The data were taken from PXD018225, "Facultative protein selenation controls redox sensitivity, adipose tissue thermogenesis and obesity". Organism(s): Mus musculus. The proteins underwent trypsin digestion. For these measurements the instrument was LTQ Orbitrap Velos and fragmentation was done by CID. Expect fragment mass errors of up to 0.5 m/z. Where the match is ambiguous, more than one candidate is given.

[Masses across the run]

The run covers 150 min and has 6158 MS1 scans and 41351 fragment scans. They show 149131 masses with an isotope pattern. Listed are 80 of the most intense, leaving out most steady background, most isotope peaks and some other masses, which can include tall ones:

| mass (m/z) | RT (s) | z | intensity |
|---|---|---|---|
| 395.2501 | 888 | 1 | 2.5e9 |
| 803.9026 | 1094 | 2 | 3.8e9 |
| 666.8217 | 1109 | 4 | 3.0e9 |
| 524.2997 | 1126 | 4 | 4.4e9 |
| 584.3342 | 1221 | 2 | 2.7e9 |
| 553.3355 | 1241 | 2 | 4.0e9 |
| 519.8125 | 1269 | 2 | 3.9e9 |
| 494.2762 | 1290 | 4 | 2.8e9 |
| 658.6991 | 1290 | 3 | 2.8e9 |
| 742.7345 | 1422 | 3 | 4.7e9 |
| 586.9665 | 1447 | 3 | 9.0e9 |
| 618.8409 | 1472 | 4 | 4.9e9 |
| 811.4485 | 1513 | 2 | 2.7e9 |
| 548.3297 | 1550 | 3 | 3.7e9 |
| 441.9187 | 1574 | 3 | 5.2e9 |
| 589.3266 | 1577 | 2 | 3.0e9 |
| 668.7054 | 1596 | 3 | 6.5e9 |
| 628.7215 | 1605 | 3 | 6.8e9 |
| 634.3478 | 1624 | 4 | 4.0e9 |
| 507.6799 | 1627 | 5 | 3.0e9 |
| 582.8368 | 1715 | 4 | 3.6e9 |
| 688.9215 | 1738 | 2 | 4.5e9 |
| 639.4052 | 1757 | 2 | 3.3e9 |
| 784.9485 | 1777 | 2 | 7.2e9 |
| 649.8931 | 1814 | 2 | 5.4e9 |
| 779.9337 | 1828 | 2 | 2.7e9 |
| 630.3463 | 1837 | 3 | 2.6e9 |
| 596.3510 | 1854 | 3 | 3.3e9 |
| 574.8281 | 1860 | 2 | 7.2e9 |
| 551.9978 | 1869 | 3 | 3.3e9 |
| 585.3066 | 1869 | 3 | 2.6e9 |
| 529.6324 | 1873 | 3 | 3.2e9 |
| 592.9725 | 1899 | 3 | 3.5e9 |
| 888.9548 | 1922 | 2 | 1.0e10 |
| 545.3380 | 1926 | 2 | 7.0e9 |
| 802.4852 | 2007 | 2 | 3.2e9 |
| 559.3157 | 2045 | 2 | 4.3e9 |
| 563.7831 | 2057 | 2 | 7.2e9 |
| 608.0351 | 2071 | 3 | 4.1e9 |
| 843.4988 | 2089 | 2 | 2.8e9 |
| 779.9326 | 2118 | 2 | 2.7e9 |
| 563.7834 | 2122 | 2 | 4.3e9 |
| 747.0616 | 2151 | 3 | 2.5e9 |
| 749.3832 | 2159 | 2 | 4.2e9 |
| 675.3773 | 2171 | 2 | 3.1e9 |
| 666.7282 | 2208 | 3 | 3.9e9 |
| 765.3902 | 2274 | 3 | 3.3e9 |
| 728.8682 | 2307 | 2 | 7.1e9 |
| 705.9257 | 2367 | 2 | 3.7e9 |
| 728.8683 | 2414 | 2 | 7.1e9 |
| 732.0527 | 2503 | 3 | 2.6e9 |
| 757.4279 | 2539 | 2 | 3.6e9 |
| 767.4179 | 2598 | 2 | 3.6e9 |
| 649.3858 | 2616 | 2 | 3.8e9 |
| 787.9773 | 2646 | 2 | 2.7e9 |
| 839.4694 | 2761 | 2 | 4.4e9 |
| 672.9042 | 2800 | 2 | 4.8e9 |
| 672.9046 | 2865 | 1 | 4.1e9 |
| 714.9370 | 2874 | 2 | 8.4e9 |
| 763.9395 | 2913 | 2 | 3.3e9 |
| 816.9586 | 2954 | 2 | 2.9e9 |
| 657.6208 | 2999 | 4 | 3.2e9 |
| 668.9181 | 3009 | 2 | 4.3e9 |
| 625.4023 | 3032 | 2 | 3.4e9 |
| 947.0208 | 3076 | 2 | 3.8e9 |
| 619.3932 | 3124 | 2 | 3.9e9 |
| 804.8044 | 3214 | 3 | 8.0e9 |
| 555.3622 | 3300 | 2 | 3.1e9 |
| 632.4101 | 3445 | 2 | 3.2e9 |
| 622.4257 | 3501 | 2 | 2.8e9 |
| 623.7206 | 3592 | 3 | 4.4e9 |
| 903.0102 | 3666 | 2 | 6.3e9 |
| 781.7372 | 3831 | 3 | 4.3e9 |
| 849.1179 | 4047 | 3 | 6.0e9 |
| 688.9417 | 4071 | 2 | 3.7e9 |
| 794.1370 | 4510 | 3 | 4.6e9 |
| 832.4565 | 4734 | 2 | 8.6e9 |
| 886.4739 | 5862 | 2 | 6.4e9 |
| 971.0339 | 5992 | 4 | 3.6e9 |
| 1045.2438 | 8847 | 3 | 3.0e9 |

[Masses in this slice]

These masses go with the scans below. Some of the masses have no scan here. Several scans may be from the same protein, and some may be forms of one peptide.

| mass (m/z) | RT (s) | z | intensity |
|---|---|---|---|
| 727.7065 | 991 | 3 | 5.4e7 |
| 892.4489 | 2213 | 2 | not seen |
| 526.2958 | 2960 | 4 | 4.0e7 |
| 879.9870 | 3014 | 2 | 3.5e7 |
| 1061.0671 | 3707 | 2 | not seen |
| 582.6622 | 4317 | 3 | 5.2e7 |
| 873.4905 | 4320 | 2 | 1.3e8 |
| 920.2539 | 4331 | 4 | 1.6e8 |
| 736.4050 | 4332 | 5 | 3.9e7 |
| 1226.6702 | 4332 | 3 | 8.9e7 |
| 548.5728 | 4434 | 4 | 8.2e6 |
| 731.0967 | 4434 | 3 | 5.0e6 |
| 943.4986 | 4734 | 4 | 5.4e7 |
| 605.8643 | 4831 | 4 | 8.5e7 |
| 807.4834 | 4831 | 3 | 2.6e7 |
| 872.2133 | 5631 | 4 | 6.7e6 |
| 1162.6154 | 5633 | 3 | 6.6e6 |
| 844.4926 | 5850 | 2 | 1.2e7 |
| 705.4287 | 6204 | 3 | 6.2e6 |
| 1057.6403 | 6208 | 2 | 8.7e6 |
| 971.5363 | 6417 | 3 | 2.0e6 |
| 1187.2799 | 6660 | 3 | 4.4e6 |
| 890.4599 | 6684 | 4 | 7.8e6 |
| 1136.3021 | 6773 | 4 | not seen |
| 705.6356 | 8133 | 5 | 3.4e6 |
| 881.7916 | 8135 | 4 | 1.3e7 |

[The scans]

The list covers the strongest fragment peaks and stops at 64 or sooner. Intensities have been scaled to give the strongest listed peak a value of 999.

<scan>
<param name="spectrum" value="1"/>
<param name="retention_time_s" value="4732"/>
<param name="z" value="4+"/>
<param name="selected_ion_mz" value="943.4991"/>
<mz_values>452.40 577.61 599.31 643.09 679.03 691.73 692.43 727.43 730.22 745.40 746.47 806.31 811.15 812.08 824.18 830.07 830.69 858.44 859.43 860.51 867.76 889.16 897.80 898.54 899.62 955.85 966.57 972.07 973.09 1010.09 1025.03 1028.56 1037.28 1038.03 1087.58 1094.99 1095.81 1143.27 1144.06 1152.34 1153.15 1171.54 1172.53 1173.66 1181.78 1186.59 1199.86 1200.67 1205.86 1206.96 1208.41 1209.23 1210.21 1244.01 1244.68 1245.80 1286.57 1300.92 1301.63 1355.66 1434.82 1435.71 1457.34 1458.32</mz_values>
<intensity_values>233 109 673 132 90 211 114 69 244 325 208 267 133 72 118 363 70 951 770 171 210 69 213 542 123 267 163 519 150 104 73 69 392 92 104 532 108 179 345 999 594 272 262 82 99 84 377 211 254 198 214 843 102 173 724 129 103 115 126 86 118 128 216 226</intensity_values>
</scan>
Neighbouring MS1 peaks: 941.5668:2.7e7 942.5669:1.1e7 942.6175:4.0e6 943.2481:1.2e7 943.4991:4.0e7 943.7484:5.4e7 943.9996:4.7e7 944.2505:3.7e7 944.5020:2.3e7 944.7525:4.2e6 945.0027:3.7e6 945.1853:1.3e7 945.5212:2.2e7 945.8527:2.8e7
Fragment assignments:
| m/z | ion |
|---|---|
| 452.40 | y5²⁺ |
| 811.15 | y10²⁺ |
| 955.85 | y13²⁺ +DSS |
| 1037.28 | y14²⁺ +Y |
| 1094.99 | y15²⁺ +D |
| 730.22 | y15³⁺ |
| 1152.34 | y16²⁺ +D |
| 806.31 | y17³⁺ +I |
| 1244.01 | y18²⁺ +A |
| 830.07 | y18³⁺ |
| 1300.92 | y19²⁺ +I |
| 867.76 | y19³⁺ |
| 1457.34 | y22²⁺ +PSE |
| 972.07 | y22³⁺ |
| 745.40 | b4 |
| 858.44 | b5 +I |
| 1171.54 | b8 +PSE |
| 1355.66 | b10 +IA |
| 1434.82 | b22²⁺ |
| 889.16 | y12-H2O²⁺ |
| 727.43 | b4-H2O |
| 1199.86 | b26³⁺ or y17-H2O²⁺ |
Call: (tmt)-LWSEIPSEIAIDDYDSSGTSK(tmt)DEIK(tmt)ER
Confidence: 99%
From: Inositol 1,4,5-trisphosphate-gated calcium channel ITPR1 (Itpr1, P11881)

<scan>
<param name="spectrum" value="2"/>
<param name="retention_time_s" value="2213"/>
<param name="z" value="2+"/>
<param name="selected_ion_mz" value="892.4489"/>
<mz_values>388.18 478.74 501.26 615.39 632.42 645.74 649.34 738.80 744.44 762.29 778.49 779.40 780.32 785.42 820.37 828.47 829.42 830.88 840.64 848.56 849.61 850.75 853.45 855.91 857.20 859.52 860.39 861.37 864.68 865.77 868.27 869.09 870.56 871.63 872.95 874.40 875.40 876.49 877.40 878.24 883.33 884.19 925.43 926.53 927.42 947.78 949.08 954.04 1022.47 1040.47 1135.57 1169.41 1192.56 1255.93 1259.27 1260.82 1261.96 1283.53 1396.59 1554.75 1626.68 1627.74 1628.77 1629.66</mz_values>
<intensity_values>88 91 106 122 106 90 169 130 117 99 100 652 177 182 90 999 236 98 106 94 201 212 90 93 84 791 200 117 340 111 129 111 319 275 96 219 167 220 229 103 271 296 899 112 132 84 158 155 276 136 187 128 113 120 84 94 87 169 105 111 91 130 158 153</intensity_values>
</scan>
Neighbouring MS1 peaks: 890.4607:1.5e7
Fragment assignments:
| m/z | ion |
|---|---|
| 649.34 | y6 |
| 762.29 | y7 +I |
| 925.43 | y8 +Y |
| 1040.47 | y9 +D |
| 1169.41 | y10 +E |
| 1283.53 | y11 +N |
| 1396.59 | y12 +L |
| 388.18 | b2 +(tmt)-SA |
| 501.26 | b3 +L |
| 615.39 | b4 +N |
| 744.44 | b5 +E |
| 859.52 | b6 +D |
| 1022.47 | b7 +Y |
| 1135.57 | b8 +I |
| 1192.56 | b9 +G |
| 883.33 | p-H2O²⁺ |
| 860.39 | b6 13C |
| 926.53 | y8 13C |
Call: (tmt)-SALNEDYIGSGWSR
Confidence: 99%
From: Nuclease EXOG, mitochondrial (Exog, Q8C163)

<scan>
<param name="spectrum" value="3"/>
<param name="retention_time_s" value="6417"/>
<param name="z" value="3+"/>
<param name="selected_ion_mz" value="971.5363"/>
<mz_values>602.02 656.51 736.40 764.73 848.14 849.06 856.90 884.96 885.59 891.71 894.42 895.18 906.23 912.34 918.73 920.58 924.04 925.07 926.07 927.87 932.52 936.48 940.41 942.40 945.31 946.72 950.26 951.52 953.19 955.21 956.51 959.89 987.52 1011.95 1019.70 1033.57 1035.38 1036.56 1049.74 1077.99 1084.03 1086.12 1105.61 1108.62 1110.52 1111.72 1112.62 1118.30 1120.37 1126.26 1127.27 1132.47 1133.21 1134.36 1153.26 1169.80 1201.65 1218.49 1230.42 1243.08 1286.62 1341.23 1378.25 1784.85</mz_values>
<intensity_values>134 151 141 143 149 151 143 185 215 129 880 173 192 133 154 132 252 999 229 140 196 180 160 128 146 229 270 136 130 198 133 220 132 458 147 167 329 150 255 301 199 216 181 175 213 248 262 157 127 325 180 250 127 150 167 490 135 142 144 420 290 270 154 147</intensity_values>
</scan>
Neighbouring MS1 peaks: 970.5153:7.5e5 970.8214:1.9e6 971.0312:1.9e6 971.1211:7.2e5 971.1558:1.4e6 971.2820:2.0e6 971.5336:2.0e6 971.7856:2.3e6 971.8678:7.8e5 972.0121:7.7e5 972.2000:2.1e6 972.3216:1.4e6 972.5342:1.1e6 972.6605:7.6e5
Fragment assignments:
| m/z | ion |
|---|---|
| 1201.65 | y9 |
| 849.06 | y14²⁺ |
| 884.96 | b15²⁺ |
| 920.58 | b16²⁺ +A |
| 1111.72 | b8-H2O |
| 1112.62 | b8-NH3 |
| 1118.30 | b20-H2O²⁺ |
Call: (tmt)-VADPLRTFSVLEPGGAGGC(nem)AQK(tmt)R
Confidence: 30%
From: N-acetylglucosamine-1-phosphodiester alpha-N-acetylglucosaminidase (Nagpa, Q8BJ48), if the peptide is right

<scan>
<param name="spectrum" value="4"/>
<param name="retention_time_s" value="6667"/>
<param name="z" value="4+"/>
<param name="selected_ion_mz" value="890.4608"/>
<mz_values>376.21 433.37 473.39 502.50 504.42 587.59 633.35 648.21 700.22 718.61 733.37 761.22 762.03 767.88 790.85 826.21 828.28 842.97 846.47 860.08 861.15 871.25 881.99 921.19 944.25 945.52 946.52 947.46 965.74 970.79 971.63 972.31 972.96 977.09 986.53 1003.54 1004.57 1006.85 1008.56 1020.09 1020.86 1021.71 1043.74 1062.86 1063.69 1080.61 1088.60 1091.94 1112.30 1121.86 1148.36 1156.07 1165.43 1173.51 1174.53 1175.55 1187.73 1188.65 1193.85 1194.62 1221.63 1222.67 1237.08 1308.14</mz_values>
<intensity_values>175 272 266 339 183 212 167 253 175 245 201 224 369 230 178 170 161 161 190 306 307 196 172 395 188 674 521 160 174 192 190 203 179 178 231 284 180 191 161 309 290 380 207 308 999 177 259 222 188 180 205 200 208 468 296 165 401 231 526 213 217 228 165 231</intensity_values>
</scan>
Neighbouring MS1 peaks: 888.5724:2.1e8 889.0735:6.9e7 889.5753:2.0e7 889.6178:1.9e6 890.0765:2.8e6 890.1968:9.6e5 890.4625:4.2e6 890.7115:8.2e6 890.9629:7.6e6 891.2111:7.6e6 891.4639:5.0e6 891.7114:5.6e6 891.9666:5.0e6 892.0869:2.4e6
Fragment assignments:
| m/z | ion |
|---|---|
| 376.21 | y1 +K(tmt) |
| 433.37 | y2 +G |
| 648.21 | y4 +SQ |
| 1003.54 | y8 |
| 502.50 | y8²⁺ |
| 860.08 | y15²⁺ |
| 1193.85 | y22²⁺ |
| 733.37 | b4 |
| 846.47 | b5 +L |
| 945.52 | b6 +V |
| 1173.51 | b7 +C(nem) |
| 921.19 | b14²⁺ |
| 1062.86 | b17²⁺ +GQV |
| 1165.43 | b19²⁺ +GF |
| 1221.63 | b20²⁺ +L |
| 986.53 | y8-NH3 |
| 1156.07 | b19-H2O²⁺ |
| 946.52 | b6 13C |
| 1004.57 | y8 13C |
| 1174.53 | b7 13C |
Call: (tmt)-EFVQLVC(nem)PDAGQQAGQVGFLNPNGSSQGK(tmt)
Confidence: 90%
From: Nuclear factor 1 A-type (Nfia, Q02780)

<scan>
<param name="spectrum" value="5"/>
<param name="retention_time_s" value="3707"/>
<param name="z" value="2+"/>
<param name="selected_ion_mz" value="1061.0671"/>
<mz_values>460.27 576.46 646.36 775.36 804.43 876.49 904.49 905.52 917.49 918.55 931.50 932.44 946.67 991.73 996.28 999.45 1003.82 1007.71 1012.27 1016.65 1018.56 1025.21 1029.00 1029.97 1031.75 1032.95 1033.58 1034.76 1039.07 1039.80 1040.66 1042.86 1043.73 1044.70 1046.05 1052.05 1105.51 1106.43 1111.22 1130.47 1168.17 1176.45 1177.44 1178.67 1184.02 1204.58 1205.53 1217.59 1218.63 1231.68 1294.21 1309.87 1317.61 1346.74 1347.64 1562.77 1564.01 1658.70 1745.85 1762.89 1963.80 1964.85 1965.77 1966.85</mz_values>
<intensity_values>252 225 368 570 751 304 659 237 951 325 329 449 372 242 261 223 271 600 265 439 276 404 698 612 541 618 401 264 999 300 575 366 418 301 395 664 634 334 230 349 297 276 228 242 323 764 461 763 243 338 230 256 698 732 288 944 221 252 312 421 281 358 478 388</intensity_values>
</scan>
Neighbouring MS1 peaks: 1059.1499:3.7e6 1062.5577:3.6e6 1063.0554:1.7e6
Fragment assignments:
| m/z | ion |
|---|---|
| 576.46 | y3 +LSK(tmt) |
| 804.43 | y4 +C(nem) |
| 917.49 | y5 +L |
| 1016.65 | y6 +V |
| 1130.47 | y7 +N |
| 1217.59 | y8 +S |
| 1346.74 | y9 +E |
| 1562.77 | y11 +SE |
| 1762.89 | y13 +TV |
| 460.27 | b2 +(tmt)-ET |
| 646.36 | b4 +VS |
| 775.36 | b5 +E |
| 904.49 | b6 +E |
| 1105.51 | b8 +SN |
| 1204.58 | b9 +V |
| 1317.61 | b10 +L |
| 1658.70 | b12 +C(nem)L |
| 1745.85 | b13 +S |
| 1052.05 | p-H2O²⁺ |
| 905.52 | b6 13C |
| 918.55 | y5 13C |
| 1106.43 | b8 13C |
| 1205.53 | b9 13C |
| 1218.63 | y8 13C |
| 1347.64 | y9 13C |
Call: (tmt)-ETVSEESNVLC(nem)LSK(tmt)
Confidence: 99%
From: Elongation factor 2 (Eef2, P58252)

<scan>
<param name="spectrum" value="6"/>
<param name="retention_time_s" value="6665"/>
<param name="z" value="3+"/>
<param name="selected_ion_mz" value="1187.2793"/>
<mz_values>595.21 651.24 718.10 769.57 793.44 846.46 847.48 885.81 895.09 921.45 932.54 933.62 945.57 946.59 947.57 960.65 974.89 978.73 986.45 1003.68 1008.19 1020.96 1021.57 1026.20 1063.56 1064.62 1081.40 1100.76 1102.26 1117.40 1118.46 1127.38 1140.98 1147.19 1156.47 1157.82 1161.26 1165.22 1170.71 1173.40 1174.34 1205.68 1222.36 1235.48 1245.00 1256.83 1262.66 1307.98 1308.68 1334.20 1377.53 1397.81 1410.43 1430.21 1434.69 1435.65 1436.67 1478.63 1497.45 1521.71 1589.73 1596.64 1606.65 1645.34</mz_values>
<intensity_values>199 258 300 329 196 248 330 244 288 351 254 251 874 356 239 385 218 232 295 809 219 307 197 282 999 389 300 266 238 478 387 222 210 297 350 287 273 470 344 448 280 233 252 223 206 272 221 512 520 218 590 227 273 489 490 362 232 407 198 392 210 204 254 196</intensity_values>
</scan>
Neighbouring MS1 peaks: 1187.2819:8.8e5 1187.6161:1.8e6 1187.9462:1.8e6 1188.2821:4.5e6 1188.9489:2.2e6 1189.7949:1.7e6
Fragment assignments:
| m/z | ion |
|---|---|
| 1003.68 | y8 |
| 1117.40 | y9 +N |
| 1377.53 | y11 +FL |
| 1434.69 | y12 +G |
| 1307.98 | y23²⁺ |
| 846.46 | b5 |
| 945.57 | b6 +V |
| 1173.40 | b7 +C(nem) |
| 921.45 | b14²⁺ |
| 1165.22 | b19²⁺ |
| 986.45 | y8-NH3 |
| 946.59 | b6 13C |
| 1118.46 | y9 13C |
| 1174.34 | b7 13C |
| 1435.65 | y12 13C |
Call: (tmt)-EFVQLVC(nem)PDAGQQAGQVGFLNPNGSSQGK(tmt) at M+1
Confidence: 60%
Alternatives: (tmt)-EFVQLVC(nem)PDAGQ(deam)QAGQVGFLNPNGSSQGK(tmt) (10%); (tmt)-EFVQ(deam)LVC(nem)PDAGQQAGQVGFLNPNGSSQGK(tmt) (5%); (tmt)-EFVQLVC(nem)PDAGQQ(deam)AGQVGFLNPNGSSQGK(tmt) (5%)
From: Nuclear factor 1 A-type (Nfia, Q02780)

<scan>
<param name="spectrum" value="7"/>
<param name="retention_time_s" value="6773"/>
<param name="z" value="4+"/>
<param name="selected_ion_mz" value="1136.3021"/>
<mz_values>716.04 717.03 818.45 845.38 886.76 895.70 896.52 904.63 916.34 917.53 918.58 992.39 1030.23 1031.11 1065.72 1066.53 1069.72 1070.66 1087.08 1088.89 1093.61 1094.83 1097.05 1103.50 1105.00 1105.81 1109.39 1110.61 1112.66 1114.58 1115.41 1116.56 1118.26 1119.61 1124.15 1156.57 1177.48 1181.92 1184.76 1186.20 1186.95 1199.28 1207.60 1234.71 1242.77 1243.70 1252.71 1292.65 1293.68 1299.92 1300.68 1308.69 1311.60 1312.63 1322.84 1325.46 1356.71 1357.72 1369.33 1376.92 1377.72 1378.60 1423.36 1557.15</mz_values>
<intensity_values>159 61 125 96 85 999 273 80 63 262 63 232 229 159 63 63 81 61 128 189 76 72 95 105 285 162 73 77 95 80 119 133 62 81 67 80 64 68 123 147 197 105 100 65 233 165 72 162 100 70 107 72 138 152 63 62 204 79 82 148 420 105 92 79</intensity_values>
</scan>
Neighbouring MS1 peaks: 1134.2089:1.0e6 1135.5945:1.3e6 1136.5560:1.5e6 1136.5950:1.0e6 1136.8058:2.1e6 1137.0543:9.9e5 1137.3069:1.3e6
Fragment assignments:
| m/z | ion |
|---|---|
| 716.04 | y13²⁺ |
| 895.70 | y16²⁺ +PFD |
| 1030.23 | y19²⁺ +PGD |
| 1207.60 | y22²⁺ +QIL |
| 1109.39 | y28³⁺ |
| 845.38 | b7 |
| 992.39 | b8 +F |
| 1065.72 | b16²⁺ |
| 1242.77 | b19²⁺ +QIL |
| 1423.36 | b36³⁺ |
Call: (tmt)-SNTGGQAFPQC(nem)VFDHWQILPGDPFDNSSRPSQVVAETR
Confidence: 90%
From: Elongation factor 2 (Eef2, P58252)

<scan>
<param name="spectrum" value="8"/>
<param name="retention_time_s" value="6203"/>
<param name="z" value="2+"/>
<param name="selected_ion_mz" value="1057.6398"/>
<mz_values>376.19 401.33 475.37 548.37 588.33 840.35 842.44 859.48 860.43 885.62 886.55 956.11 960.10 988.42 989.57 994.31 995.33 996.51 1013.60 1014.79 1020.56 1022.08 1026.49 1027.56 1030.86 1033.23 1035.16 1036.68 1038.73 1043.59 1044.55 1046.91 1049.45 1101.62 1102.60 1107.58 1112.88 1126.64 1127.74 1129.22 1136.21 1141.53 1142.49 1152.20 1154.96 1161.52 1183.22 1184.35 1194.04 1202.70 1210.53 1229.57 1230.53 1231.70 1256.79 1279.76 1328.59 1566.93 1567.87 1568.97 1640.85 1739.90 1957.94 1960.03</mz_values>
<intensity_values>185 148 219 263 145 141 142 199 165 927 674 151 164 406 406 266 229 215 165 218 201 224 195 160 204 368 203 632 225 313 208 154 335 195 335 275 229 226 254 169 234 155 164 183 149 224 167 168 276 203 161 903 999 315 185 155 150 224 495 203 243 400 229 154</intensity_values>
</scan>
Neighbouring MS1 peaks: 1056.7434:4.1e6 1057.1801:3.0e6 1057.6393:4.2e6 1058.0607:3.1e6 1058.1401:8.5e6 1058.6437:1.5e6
Fragment assignments:
| m/z | ion |
|---|---|
| 376.19 | y1 +K(tmt) |
| 475.37 | y2 +V |
| 588.33 | y3 +I |
| 885.62 | y6 +PSL |
| 1013.60 | y7 +Q |
| 1126.64 | y8 +L |
| 1566.93 | y12 |
| 859.48 | b6 |
| 988.42 | b7 +E |
| 1101.62 | b8 +L |
| 1229.57 | b9 +Q |
| 842.44 | b6-NH3 |
| 1049.45 | p-NH3²⁺ |
| 886.55 | y6 13C |
Call: (tmt)-GNFPTLELQPSLIVK(tmt)
Confidence: 99%
From: Terminal nucleotidyltransferase 5A (Tent5a, D3Z5S8)

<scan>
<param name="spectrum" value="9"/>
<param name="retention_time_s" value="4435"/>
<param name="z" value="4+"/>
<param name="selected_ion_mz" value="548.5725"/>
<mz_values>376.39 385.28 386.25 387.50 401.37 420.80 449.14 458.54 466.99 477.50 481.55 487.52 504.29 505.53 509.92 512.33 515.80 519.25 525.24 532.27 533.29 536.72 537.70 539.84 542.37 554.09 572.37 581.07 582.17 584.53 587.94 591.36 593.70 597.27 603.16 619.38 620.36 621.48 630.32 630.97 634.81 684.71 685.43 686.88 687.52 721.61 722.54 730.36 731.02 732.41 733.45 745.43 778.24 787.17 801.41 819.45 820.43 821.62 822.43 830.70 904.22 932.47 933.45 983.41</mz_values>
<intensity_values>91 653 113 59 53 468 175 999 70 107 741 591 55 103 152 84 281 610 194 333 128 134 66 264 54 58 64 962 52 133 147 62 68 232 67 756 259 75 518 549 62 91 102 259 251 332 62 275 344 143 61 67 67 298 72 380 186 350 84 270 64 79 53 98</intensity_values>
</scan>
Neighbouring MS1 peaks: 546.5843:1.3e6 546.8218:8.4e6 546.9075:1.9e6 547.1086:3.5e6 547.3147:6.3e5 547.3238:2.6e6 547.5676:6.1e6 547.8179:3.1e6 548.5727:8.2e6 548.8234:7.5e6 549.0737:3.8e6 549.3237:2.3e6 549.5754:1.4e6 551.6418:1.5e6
Fragment assignments:
| m/z | ion |
|---|---|
| 385.28 | y3 +PIR |
| 532.27 | y4 +F |
| 619.38 | y5 +S |
| 732.41 | y6 +L |
| 819.45 | y7 +S |
| 932.47 | y8 +L |
| 466.99 | y8²⁺ |
| 536.72 | y13³⁺ |
| 983.41 | y14²⁺ +K(tmt) |
| 584.53 | b3 +IIK(tmt) |
| 512.33 | b6²⁺ +PC(nem)N |
| 581.07 | b7²⁺ +H |
| 630.32 | b8²⁺ +V |
| 420.80 | b8³⁺ |
| 686.88 | b9²⁺ +L |
| 458.54 | b9³⁺ |
| 730.36 | b10²⁺ +S |
| 487.52 | b10³⁺ |
| 787.17 | b11²⁺ +L |
| 525.24 | b11³⁺ |
| 830.70 | b12²⁺ +S |
| 904.22 | b13²⁺ +F |
| 801.41 | y7-H2O |
| 721.61 | b10-H2O²⁺ |
| 386.25 | y3 13C |
| 533.29 | y4 13C |
| 620.36 | y5 13C |
| 733.45 | y6 13C |
| 820.43 | y7 13C |
| 933.45 | y8 13C |
Call: IIK(tmt)PC(nem)NHVLSLSFPIR
Confidence: 99%
From: Glutamate dehydrogenase 1, mitochondrial (Glud1, P26443)

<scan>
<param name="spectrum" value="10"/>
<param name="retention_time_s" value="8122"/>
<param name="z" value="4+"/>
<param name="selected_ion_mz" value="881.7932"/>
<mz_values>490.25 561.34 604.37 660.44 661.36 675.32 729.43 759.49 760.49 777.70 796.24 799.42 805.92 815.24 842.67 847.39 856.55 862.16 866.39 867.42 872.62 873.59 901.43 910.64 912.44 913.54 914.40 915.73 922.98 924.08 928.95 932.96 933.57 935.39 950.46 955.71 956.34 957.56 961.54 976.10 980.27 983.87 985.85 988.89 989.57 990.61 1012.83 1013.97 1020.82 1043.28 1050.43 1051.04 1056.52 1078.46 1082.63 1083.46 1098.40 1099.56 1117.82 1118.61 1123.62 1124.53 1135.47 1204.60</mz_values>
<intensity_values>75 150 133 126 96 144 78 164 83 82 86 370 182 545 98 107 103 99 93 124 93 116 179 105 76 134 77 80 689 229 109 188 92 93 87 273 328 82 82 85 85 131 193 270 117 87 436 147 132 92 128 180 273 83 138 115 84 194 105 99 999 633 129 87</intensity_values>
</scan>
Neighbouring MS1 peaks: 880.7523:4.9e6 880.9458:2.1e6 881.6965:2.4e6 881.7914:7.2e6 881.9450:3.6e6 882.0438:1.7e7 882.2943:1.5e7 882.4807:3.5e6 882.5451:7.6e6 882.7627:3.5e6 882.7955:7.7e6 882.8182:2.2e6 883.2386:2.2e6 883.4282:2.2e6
Fragment assignments:
| m/z | ion |
|---|---|
| 490.25 | y2 +NK(tmt) |
| 561.34 | y3 +A |
| 660.44 | y4 +V |
| 759.49 | y5 +V |
| 872.62 | y6 +I |
| 1082.63 | y8 +PL |
| 777.70 | y10²⁺ +NK(tmt) |
| 1012.83 | y14²⁺ |
| 1204.60 | y17²⁺ +NIR |
| 729.43 | b4 |
| 989.57 | b6 +LF |
| 799.42 | b11²⁺ |
| 1043.28 | b15²⁺ |
| 815.24 | b16³⁺ +K(tmt) |
| 922.98 | b19³⁺ +PLI |
| 1099.56 | b7-H2O |
| 760.49 | y5 13C |
| 990.61 | b6 13C |
| 1083.46 | y8 13C |
Call: (tmt)-EQLELFQNIRPLFINK(tmt)PLIVVANK(tmt)
Confidence: 99%
From: GTP-binding protein 4 (Gtpbp4, Q99ME9)

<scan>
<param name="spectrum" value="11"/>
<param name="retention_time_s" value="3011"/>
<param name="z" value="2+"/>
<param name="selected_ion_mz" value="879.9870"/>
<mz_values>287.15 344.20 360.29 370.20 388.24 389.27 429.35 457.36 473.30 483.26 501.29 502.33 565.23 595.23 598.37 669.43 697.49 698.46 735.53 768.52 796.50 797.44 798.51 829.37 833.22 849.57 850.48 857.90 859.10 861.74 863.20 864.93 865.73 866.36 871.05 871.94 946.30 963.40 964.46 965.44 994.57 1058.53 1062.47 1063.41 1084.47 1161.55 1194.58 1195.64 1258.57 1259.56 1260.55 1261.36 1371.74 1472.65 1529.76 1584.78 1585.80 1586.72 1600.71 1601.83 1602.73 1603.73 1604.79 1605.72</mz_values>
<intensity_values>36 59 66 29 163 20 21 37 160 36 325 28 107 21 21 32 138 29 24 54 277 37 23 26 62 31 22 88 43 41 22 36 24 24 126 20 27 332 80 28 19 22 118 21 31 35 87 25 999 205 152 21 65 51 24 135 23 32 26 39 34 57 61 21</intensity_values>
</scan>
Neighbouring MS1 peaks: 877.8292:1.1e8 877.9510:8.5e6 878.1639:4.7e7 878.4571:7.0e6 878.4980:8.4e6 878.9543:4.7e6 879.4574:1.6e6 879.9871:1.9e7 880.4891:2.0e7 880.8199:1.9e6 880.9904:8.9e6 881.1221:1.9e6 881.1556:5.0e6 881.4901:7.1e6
Fragment assignments:
| m/z | ion |
|---|---|
| 565.23 | y4 |
| 866.36 | y7 +TAE |
| 963.40 | y8 +P |
| 1062.47 | y9 +V |
| 1161.55 | y10 +V |
| 1258.57 | y11 +P |
| 1371.74 | y12 +I |
| 1472.65 | y13 +T |
| 287.15 | b1 +(tmt)-G |
| 388.24 | b2 +T |
| 501.29 | b3 +I |
| 598.37 | b4 +P |
| 697.49 | b5 +V |
| 796.50 | b6 +V |
| 994.57 | b8 +PT |
| 1194.58 | b10 +AE |
| 1584.78 | b13 +FQD |
| 946.30 | y8-NH3 |
| 370.20 | b2-H2O |
| 483.26 | b3-H2O |
| 360.29 | a2 |
| 473.30 | a3 |
| 669.43 | a5 |
| 768.52 | a6 |
| 871.05 | p-H2O²⁺ |
| 389.27 | b2 13C |
| 502.33 | b3 13C |
| 698.46 | b5 13C |
| 797.44 | b6 13C |
| 964.46 | y8 13C |
| 1063.41 | y9 13C |
| 1195.64 | b10 13C |
| 1259.56 | y11 13C |
| 1585.80 | b13 13C |
Call: (tmt)-GTIPVVPTAEFQDR
Confidence: 99%
From: Glutamate dehydrogenase 1, mitochondrial (Glud1, P26443)

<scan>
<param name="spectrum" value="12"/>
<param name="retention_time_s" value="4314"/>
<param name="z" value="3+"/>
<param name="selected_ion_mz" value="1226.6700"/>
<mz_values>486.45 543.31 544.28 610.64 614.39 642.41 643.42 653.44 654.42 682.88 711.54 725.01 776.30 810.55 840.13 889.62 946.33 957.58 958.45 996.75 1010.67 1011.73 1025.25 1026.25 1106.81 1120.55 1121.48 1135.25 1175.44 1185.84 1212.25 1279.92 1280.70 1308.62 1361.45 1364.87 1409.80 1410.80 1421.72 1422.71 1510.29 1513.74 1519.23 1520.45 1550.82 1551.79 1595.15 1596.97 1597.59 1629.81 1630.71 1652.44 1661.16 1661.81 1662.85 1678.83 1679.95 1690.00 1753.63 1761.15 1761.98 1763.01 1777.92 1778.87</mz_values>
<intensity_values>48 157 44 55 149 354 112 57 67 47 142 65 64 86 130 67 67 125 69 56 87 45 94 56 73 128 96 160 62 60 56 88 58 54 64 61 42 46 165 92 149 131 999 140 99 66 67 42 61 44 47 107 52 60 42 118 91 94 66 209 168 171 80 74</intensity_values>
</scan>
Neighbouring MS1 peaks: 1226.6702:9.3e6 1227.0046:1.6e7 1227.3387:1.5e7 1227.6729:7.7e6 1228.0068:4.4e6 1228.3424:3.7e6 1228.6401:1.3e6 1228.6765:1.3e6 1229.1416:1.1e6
Fragment assignments:
| m/z | ion |
|---|---|
| 653.44 | y3 +YNK(tmt) |
| 1010.67 | y4 +K(tmt) |
| 654.42 | y7²⁺ +SPI |
| 1364.87 | y8 +G |
| 682.88 | y8²⁺ |
| 1421.72 | y9 +G |
| 1550.82 | y10 +E |
| 1678.83 | y11 +Q |
| 840.13 | y11²⁺ |
| 1777.92 | y12 +V |
| 889.62 | y12²⁺ |
| 996.75 | y14²⁺ +TL |
| 1025.25 | y15²⁺ +G |
| 1135.25 | y17²⁺ +GY |
| 1185.84 | y18²⁺ +T |
| 1279.92 | y20²⁺ +TS |
| 1361.45 | y21²⁺ +Y |
| 1519.23 | y24²⁺ +PAF |
| 1596.97 | y26²⁺ +GV |
| 486.45 | b4 |
| 543.31 | b5 +G |
| 642.41 | b6 +V |
| 810.55 | b8 +PA |
| 957.58 | b9 +F |
| 1120.55 | b10 +Y |
| 1308.62 | b12 +TS |
| 1409.80 | b13 +T |
| 1629.81 | b15 +GY |
| 1513.74 | b27²⁺ |
| 1661.81 | y11-NH3 |
| 614.39 | a6 |
| 711.54 | y9²⁺ or a7 |
| 1510.29 | y24-NH3²⁺ or y24-H2O²⁺ |
| 544.28 | b5 13C |
| 643.42 | b6 13C |
| 958.45 | b9 13C |
| 1011.73 | y4 13C |
| 1121.48 | b10 13C |
| 1410.80 | b13 13C |
| 1422.71 | y9 13C |
| 1551.79 | y10 13C |
| 1630.71 | b15 13C |
| 1662.85 | y11-NH3 13C |
| 1679.95 | y11 13C |
| 1778.87 | y12 13C |
Call: (tmt)-AGGAGVPAFYTSTGYGTLVQEGGSPIK(tmt)YNK(tmt)
Confidence: 99%
From: Succinyl-CoA:3-ketoacid coenzyme A transferase 1, mitochondrial (Oxct1, Q9D0K2)

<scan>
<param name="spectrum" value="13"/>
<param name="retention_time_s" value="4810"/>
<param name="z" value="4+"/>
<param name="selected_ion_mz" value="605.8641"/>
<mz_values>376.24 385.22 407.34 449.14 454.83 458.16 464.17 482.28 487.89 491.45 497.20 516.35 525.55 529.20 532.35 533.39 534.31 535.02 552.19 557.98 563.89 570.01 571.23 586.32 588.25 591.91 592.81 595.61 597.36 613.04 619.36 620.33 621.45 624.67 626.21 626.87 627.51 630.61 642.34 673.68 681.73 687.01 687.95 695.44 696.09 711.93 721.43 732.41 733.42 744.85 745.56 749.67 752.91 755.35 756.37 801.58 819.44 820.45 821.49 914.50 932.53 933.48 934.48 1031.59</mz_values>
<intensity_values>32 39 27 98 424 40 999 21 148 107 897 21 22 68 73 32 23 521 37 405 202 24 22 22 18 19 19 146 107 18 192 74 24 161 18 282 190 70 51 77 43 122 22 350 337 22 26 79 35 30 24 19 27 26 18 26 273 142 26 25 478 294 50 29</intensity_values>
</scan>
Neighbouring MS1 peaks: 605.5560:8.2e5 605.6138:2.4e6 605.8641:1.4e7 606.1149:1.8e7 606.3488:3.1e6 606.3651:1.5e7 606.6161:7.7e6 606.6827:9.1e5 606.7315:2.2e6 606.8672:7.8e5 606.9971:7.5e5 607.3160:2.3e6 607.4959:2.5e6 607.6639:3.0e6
Compared with scan 9, this peptide measures about 229.17 Da heavier. The peaks in common include that scan's y3, y4, y5, y6, y7 and y8. Shifted by that mass, divided by the ion's charge: scan 9's b6²⁺ to 626.87, b7²⁺ to 695.44, b8³⁺ to 497.20, b9³⁺ to 535.02, b10³⁺ to 563.89.
Fragment assignments:
| m/z | ion |
|---|---|
| 385.22 | y3 +PIR |
| 532.35 | y4 +F |
| 619.36 | y5 +S |
| 732.41 | y6 +L |
| 819.44 | y7 +S |
| 932.53 | y8 +L |
| 1031.59 | y9 +V |
| 516.35 | y9²⁺ |
| 626.87 | b6²⁺ |
| 695.44 | b7²⁺ +H |
| 497.20 | b8³⁺ +V |
| 535.02 | b9³⁺ +L |
| 563.89 | b10³⁺ +S |
| 533.39 | y4 13C |
| 620.33 | y5 13C |
| 733.42 | y6 13C |
| 820.45 | y7 13C |
| 933.48 | y8 13C |
Call: (tmt)-IIK(tmt)PC(nem)NHVLSLSFPIR
Confidence: 99%
From: Glutamate dehydrogenase 1, mitochondrial (Glud1, P26443)

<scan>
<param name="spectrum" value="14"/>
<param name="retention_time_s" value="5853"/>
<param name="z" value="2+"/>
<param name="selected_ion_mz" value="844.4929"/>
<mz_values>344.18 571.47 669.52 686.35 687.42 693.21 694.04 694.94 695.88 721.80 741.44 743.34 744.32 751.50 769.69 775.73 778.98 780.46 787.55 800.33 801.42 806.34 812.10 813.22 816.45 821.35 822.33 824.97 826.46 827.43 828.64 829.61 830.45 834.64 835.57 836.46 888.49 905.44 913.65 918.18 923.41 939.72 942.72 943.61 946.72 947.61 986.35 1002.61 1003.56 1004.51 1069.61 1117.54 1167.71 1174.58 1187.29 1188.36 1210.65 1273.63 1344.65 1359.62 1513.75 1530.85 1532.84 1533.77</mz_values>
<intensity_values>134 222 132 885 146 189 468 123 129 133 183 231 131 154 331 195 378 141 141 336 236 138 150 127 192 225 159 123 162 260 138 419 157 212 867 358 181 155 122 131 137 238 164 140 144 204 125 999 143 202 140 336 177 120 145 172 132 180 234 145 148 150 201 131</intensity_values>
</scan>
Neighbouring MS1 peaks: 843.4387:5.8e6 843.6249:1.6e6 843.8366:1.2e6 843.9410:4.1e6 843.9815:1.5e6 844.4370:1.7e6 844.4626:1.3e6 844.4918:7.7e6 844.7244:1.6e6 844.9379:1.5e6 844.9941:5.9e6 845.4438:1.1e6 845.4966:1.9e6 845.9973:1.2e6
Fragment assignments:
| m/z | ion |
|---|---|
| 741.44 | y7 |
| 888.49 | y8 +F |
| 1002.61 | y9 +N |
| 1273.63 | y12 +GVD |
| 1344.65 | y13 +A |
| 344.18 | b1 +(tmt)-N |
| 686.35 | b5 |
| 800.33 | b6 +N |
| 947.61 | b7 +F |
| 1004.51 | b8 +G |
| 1174.58 | b10 +LG |
| 1513.75 | b13 +LLL |
| 669.52 | b5-NH3 |
| 986.35 | b8-H2O |
| 571.47 | y5 or b4 |
| 1117.54 | y10 or b9 |
| 835.57 | p-H2O²⁺ |
| 687.42 | b5 13C |
| 1003.56 | y9 13C |
Call: (tmt)-NAGVDNFGLGLLLR
Confidence: 99%
From: Succinyl-CoA:3-ketoacid coenzyme A transferase 1, mitochondrial (Oxct1, Q9D0K2)

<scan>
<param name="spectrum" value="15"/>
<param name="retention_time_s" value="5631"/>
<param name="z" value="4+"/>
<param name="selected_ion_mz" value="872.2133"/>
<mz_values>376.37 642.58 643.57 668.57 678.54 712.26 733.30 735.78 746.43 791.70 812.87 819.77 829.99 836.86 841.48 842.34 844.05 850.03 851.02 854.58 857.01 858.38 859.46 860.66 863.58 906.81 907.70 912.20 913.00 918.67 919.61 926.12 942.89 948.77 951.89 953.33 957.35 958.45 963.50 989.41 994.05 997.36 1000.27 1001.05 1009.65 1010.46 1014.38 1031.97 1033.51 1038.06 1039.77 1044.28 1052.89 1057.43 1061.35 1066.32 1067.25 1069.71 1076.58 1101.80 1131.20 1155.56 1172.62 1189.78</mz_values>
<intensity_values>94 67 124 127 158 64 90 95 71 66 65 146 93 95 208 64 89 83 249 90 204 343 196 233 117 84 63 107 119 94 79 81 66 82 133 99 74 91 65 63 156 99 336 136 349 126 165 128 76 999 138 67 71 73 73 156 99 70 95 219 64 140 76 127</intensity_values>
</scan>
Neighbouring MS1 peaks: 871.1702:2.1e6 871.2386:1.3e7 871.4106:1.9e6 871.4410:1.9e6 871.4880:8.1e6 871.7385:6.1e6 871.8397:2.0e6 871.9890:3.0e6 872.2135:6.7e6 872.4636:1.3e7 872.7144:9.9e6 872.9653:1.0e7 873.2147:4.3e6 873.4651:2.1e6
Relative to scan 1, this peptide measures about 285.14 Da lighter. The peaks in common include scan 1's b5. Moved by the same mass, divided by the ion's charge: that scan's y10²⁺ to 668.57 (y8²⁺ here), y13²⁺ to 812.87 (y11²⁺ here), y16²⁺ to 1009.65 (y14²⁺ here), y18²⁺ to 1101.80 (y16²⁺ here).
Fragment assignments:
| m/z | ion |
|---|---|
| 376.37 | y1 +K(tmt) |
| 733.30 | y4 +DEI |
| 668.57 | y8²⁺ |
| 812.87 | y11²⁺ +DSS |
| 1009.65 | y14²⁺ +DDY |
| 1066.32 | y15²⁺ +I |
| 1101.80 | y16²⁺ +A |
| 858.38 | b5 |
| 850.03 | b13²⁺ |
| 1189.78 | b20-H2O²⁺ |
| 859.46 | b5 13C |
Call: (tmt)-LWSEIPSEIAIDDYDSSGTSK(tmt)DEIK(tmt)
Confidence: 99%
From: Inositol 1,4,5-trisphosphate-gated calcium channel ITPR1 (Itpr1, P11881)

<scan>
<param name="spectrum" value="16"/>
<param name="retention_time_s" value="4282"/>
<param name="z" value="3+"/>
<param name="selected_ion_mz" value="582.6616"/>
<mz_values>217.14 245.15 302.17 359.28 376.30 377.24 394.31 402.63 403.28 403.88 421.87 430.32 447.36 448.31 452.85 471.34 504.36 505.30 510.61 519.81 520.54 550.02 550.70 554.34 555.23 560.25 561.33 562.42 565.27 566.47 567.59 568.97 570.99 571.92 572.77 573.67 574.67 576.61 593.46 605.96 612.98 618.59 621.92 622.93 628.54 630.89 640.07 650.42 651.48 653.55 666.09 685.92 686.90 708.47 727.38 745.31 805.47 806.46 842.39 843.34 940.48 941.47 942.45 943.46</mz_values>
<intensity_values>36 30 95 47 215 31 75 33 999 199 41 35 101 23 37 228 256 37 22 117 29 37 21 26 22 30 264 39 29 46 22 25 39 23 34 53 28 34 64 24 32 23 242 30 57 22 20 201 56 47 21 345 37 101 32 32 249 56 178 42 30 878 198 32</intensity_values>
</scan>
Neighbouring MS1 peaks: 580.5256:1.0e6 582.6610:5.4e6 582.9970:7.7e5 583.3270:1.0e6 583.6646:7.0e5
Fragment assignments:
| m/z | ion |
|---|---|
| 376.30 | y1 +K(tmt) |
| 447.36 | y2 +A |
| 504.36 | y3 +G |
| 561.33 | y4 +G |
| 708.47 | y5 +F |
| 805.47 | y6 +P |
| 403.28 | y6²⁺ |
| 452.85 | y7²⁺ +V |
| 727.38 | b4 |
| 842.39 | b5 +D |
| 941.47 | b6 +V |
| 471.34 | b6²⁺ |
| 519.81 | b7²⁺ +P |
| 621.92 | b9²⁺ +FG |
| 650.42 | b10²⁺ +G |
| 685.92 | b11²⁺ +A |
| 359.28 | y1-NH3 |
| 377.24 | y1 13C |
| 448.31 | y2 13C |
| 505.30 | y3 13C |
| 562.42 | y4 13C |
| 806.46 | y6 13C |
| 843.34 | b5 13C |
| 942.45 | b6 13C |
Call: (tmt)-C(nem)AVVDVPFGGAK(tmt)
Confidence: 99%
From: Glutamate dehydrogenase 1, mitochondrial (Glud1, P26443)

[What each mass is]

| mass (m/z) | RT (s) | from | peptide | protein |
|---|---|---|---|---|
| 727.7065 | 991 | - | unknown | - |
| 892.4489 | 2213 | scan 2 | (tmt)-SALNEDYIGSGWSR | Exog |
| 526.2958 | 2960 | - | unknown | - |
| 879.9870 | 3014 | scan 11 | (tmt)-GTIPVVPTAEFQDR | Glud1 |
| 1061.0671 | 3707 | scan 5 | (tmt)-ETVSEESNVLC(nem)LSK(tmt) | Eef2 |
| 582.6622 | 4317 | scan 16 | (tmt)-C(nem)AVVDVPFGGAK(tmt) | Glud1 |
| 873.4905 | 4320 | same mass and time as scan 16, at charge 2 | (tmt)-C(nem)AVVDVPFGGAK(tmt) | Glud1 |
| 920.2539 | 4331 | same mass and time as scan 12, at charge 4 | (tmt)-AGGAGVPAFYTSTGYGTLVQEGGSPIK(tmt)YNK(tmt) | Oxct1 |
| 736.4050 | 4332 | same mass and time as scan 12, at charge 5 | (tmt)-AGGAGVPAFYTSTGYGTLVQEGGSPIK(tmt)YNK(tmt) | Oxct1 |
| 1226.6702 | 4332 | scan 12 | (tmt)-AGGAGVPAFYTSTGYGTLVQEGGSPIK(tmt)YNK(tmt) | Oxct1 |
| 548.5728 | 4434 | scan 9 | IIK(tmt)PC(nem)NHVLSLSFPIR | Glud1 |
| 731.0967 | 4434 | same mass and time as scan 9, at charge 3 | IIK(tmt)PC(nem)NHVLSLSFPIR | Glud1 |
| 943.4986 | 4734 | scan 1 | (tmt)-LWSEIPSEIAIDDYDSSGTSK(tmt)DEIK(tmt)ER | Itpr1 |
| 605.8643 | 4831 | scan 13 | (tmt)-IIK(tmt)PC(nem)NHVLSLSFPIR | Glud1 |
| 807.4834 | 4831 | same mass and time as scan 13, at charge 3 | (tmt)-IIK(tmt)PC(nem)NHVLSLSFPIR | Glud1 |
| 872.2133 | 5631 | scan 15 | (tmt)-LWSEIPSEIAIDDYDSSGTSK(tmt)DEIK(tmt) | Itpr1 |
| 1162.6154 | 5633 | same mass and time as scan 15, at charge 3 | (tmt)-LWSEIPSEIAIDDYDSSGTSK(tmt)DEIK(tmt) | Itpr1 |
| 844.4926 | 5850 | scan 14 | (tmt)-NAGVDNFGLGLLLR | Oxct1 |
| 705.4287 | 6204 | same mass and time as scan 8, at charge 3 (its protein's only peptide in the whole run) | (tmt)-GNFPTLELQPSLIVK(tmt) | Tent5a (rests on one peptide) |
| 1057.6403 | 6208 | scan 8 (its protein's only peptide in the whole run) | (tmt)-GNFPTLELQPSLIVK(tmt) | Tent5a (rests on one peptide) |
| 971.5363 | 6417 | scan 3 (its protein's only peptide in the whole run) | (tmt)-VADPLRTFSVLEPGGAGGC(nem)AQK(tmt)R (only a guess) | Nagpa, if the peptide is right (rests on one peptide) |
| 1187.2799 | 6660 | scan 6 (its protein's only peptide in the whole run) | (tmt)-EFVQLVC(nem)PDAGQQAGQVGFLNPNGSSQGK(tmt) at M+1 (modification uncertain) | Nfia (rests on one peptide) |
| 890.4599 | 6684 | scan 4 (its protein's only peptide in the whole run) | (tmt)-EFVQLVC(nem)PDAGQQAGQVGFLNPNGSSQGK(tmt) | Nfia (rests on one peptide) |
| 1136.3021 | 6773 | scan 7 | (tmt)-SNTGGQAFPQC(nem)VFDHWQILPGDPFDNSSRPSQVVAETR | Eef2 |
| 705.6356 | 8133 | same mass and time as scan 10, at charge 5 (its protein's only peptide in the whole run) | (tmt)-EQLELFQNIRPLFINK(tmt)PLIVVANK(tmt) | Gtpbp4 (rests on one peptide) |
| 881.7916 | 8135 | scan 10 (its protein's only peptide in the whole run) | (tmt)-EQLELFQNIRPLFINK(tmt)PLIVVANK(tmt) | Gtpbp4 (rests on one peptide) |

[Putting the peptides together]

- Scans 1 and 15: 2 peptides of Inositol 1,4,5-trisphosphate-gated calcium channel ITPR1 (Itpr1, P11881). These scans cover residues 806-832 of its 2749 residues.
- Scans 5 and 7: 2 peptides of Elongation factor 2 (Eef2, P58252). These scans cover residues 581-594 and 802-839 of its 858 residues.
- Scans 9, 11, 13 and 16: 3 peptides of Glutamate dehydrogenase 1, mitochondrial (Glud1, P26443). These scans cover residues 108-123, 172-183 and 483-496 of its 558 residues.
- Scans 12 and 14: 2 peptides of Succinyl-CoA:3-ketoacid coenzyme A transferase 1, mitochondrial (Oxct1, Q9D0K2). These scans cover residues 91-104 and 147-176 of its 520 residues.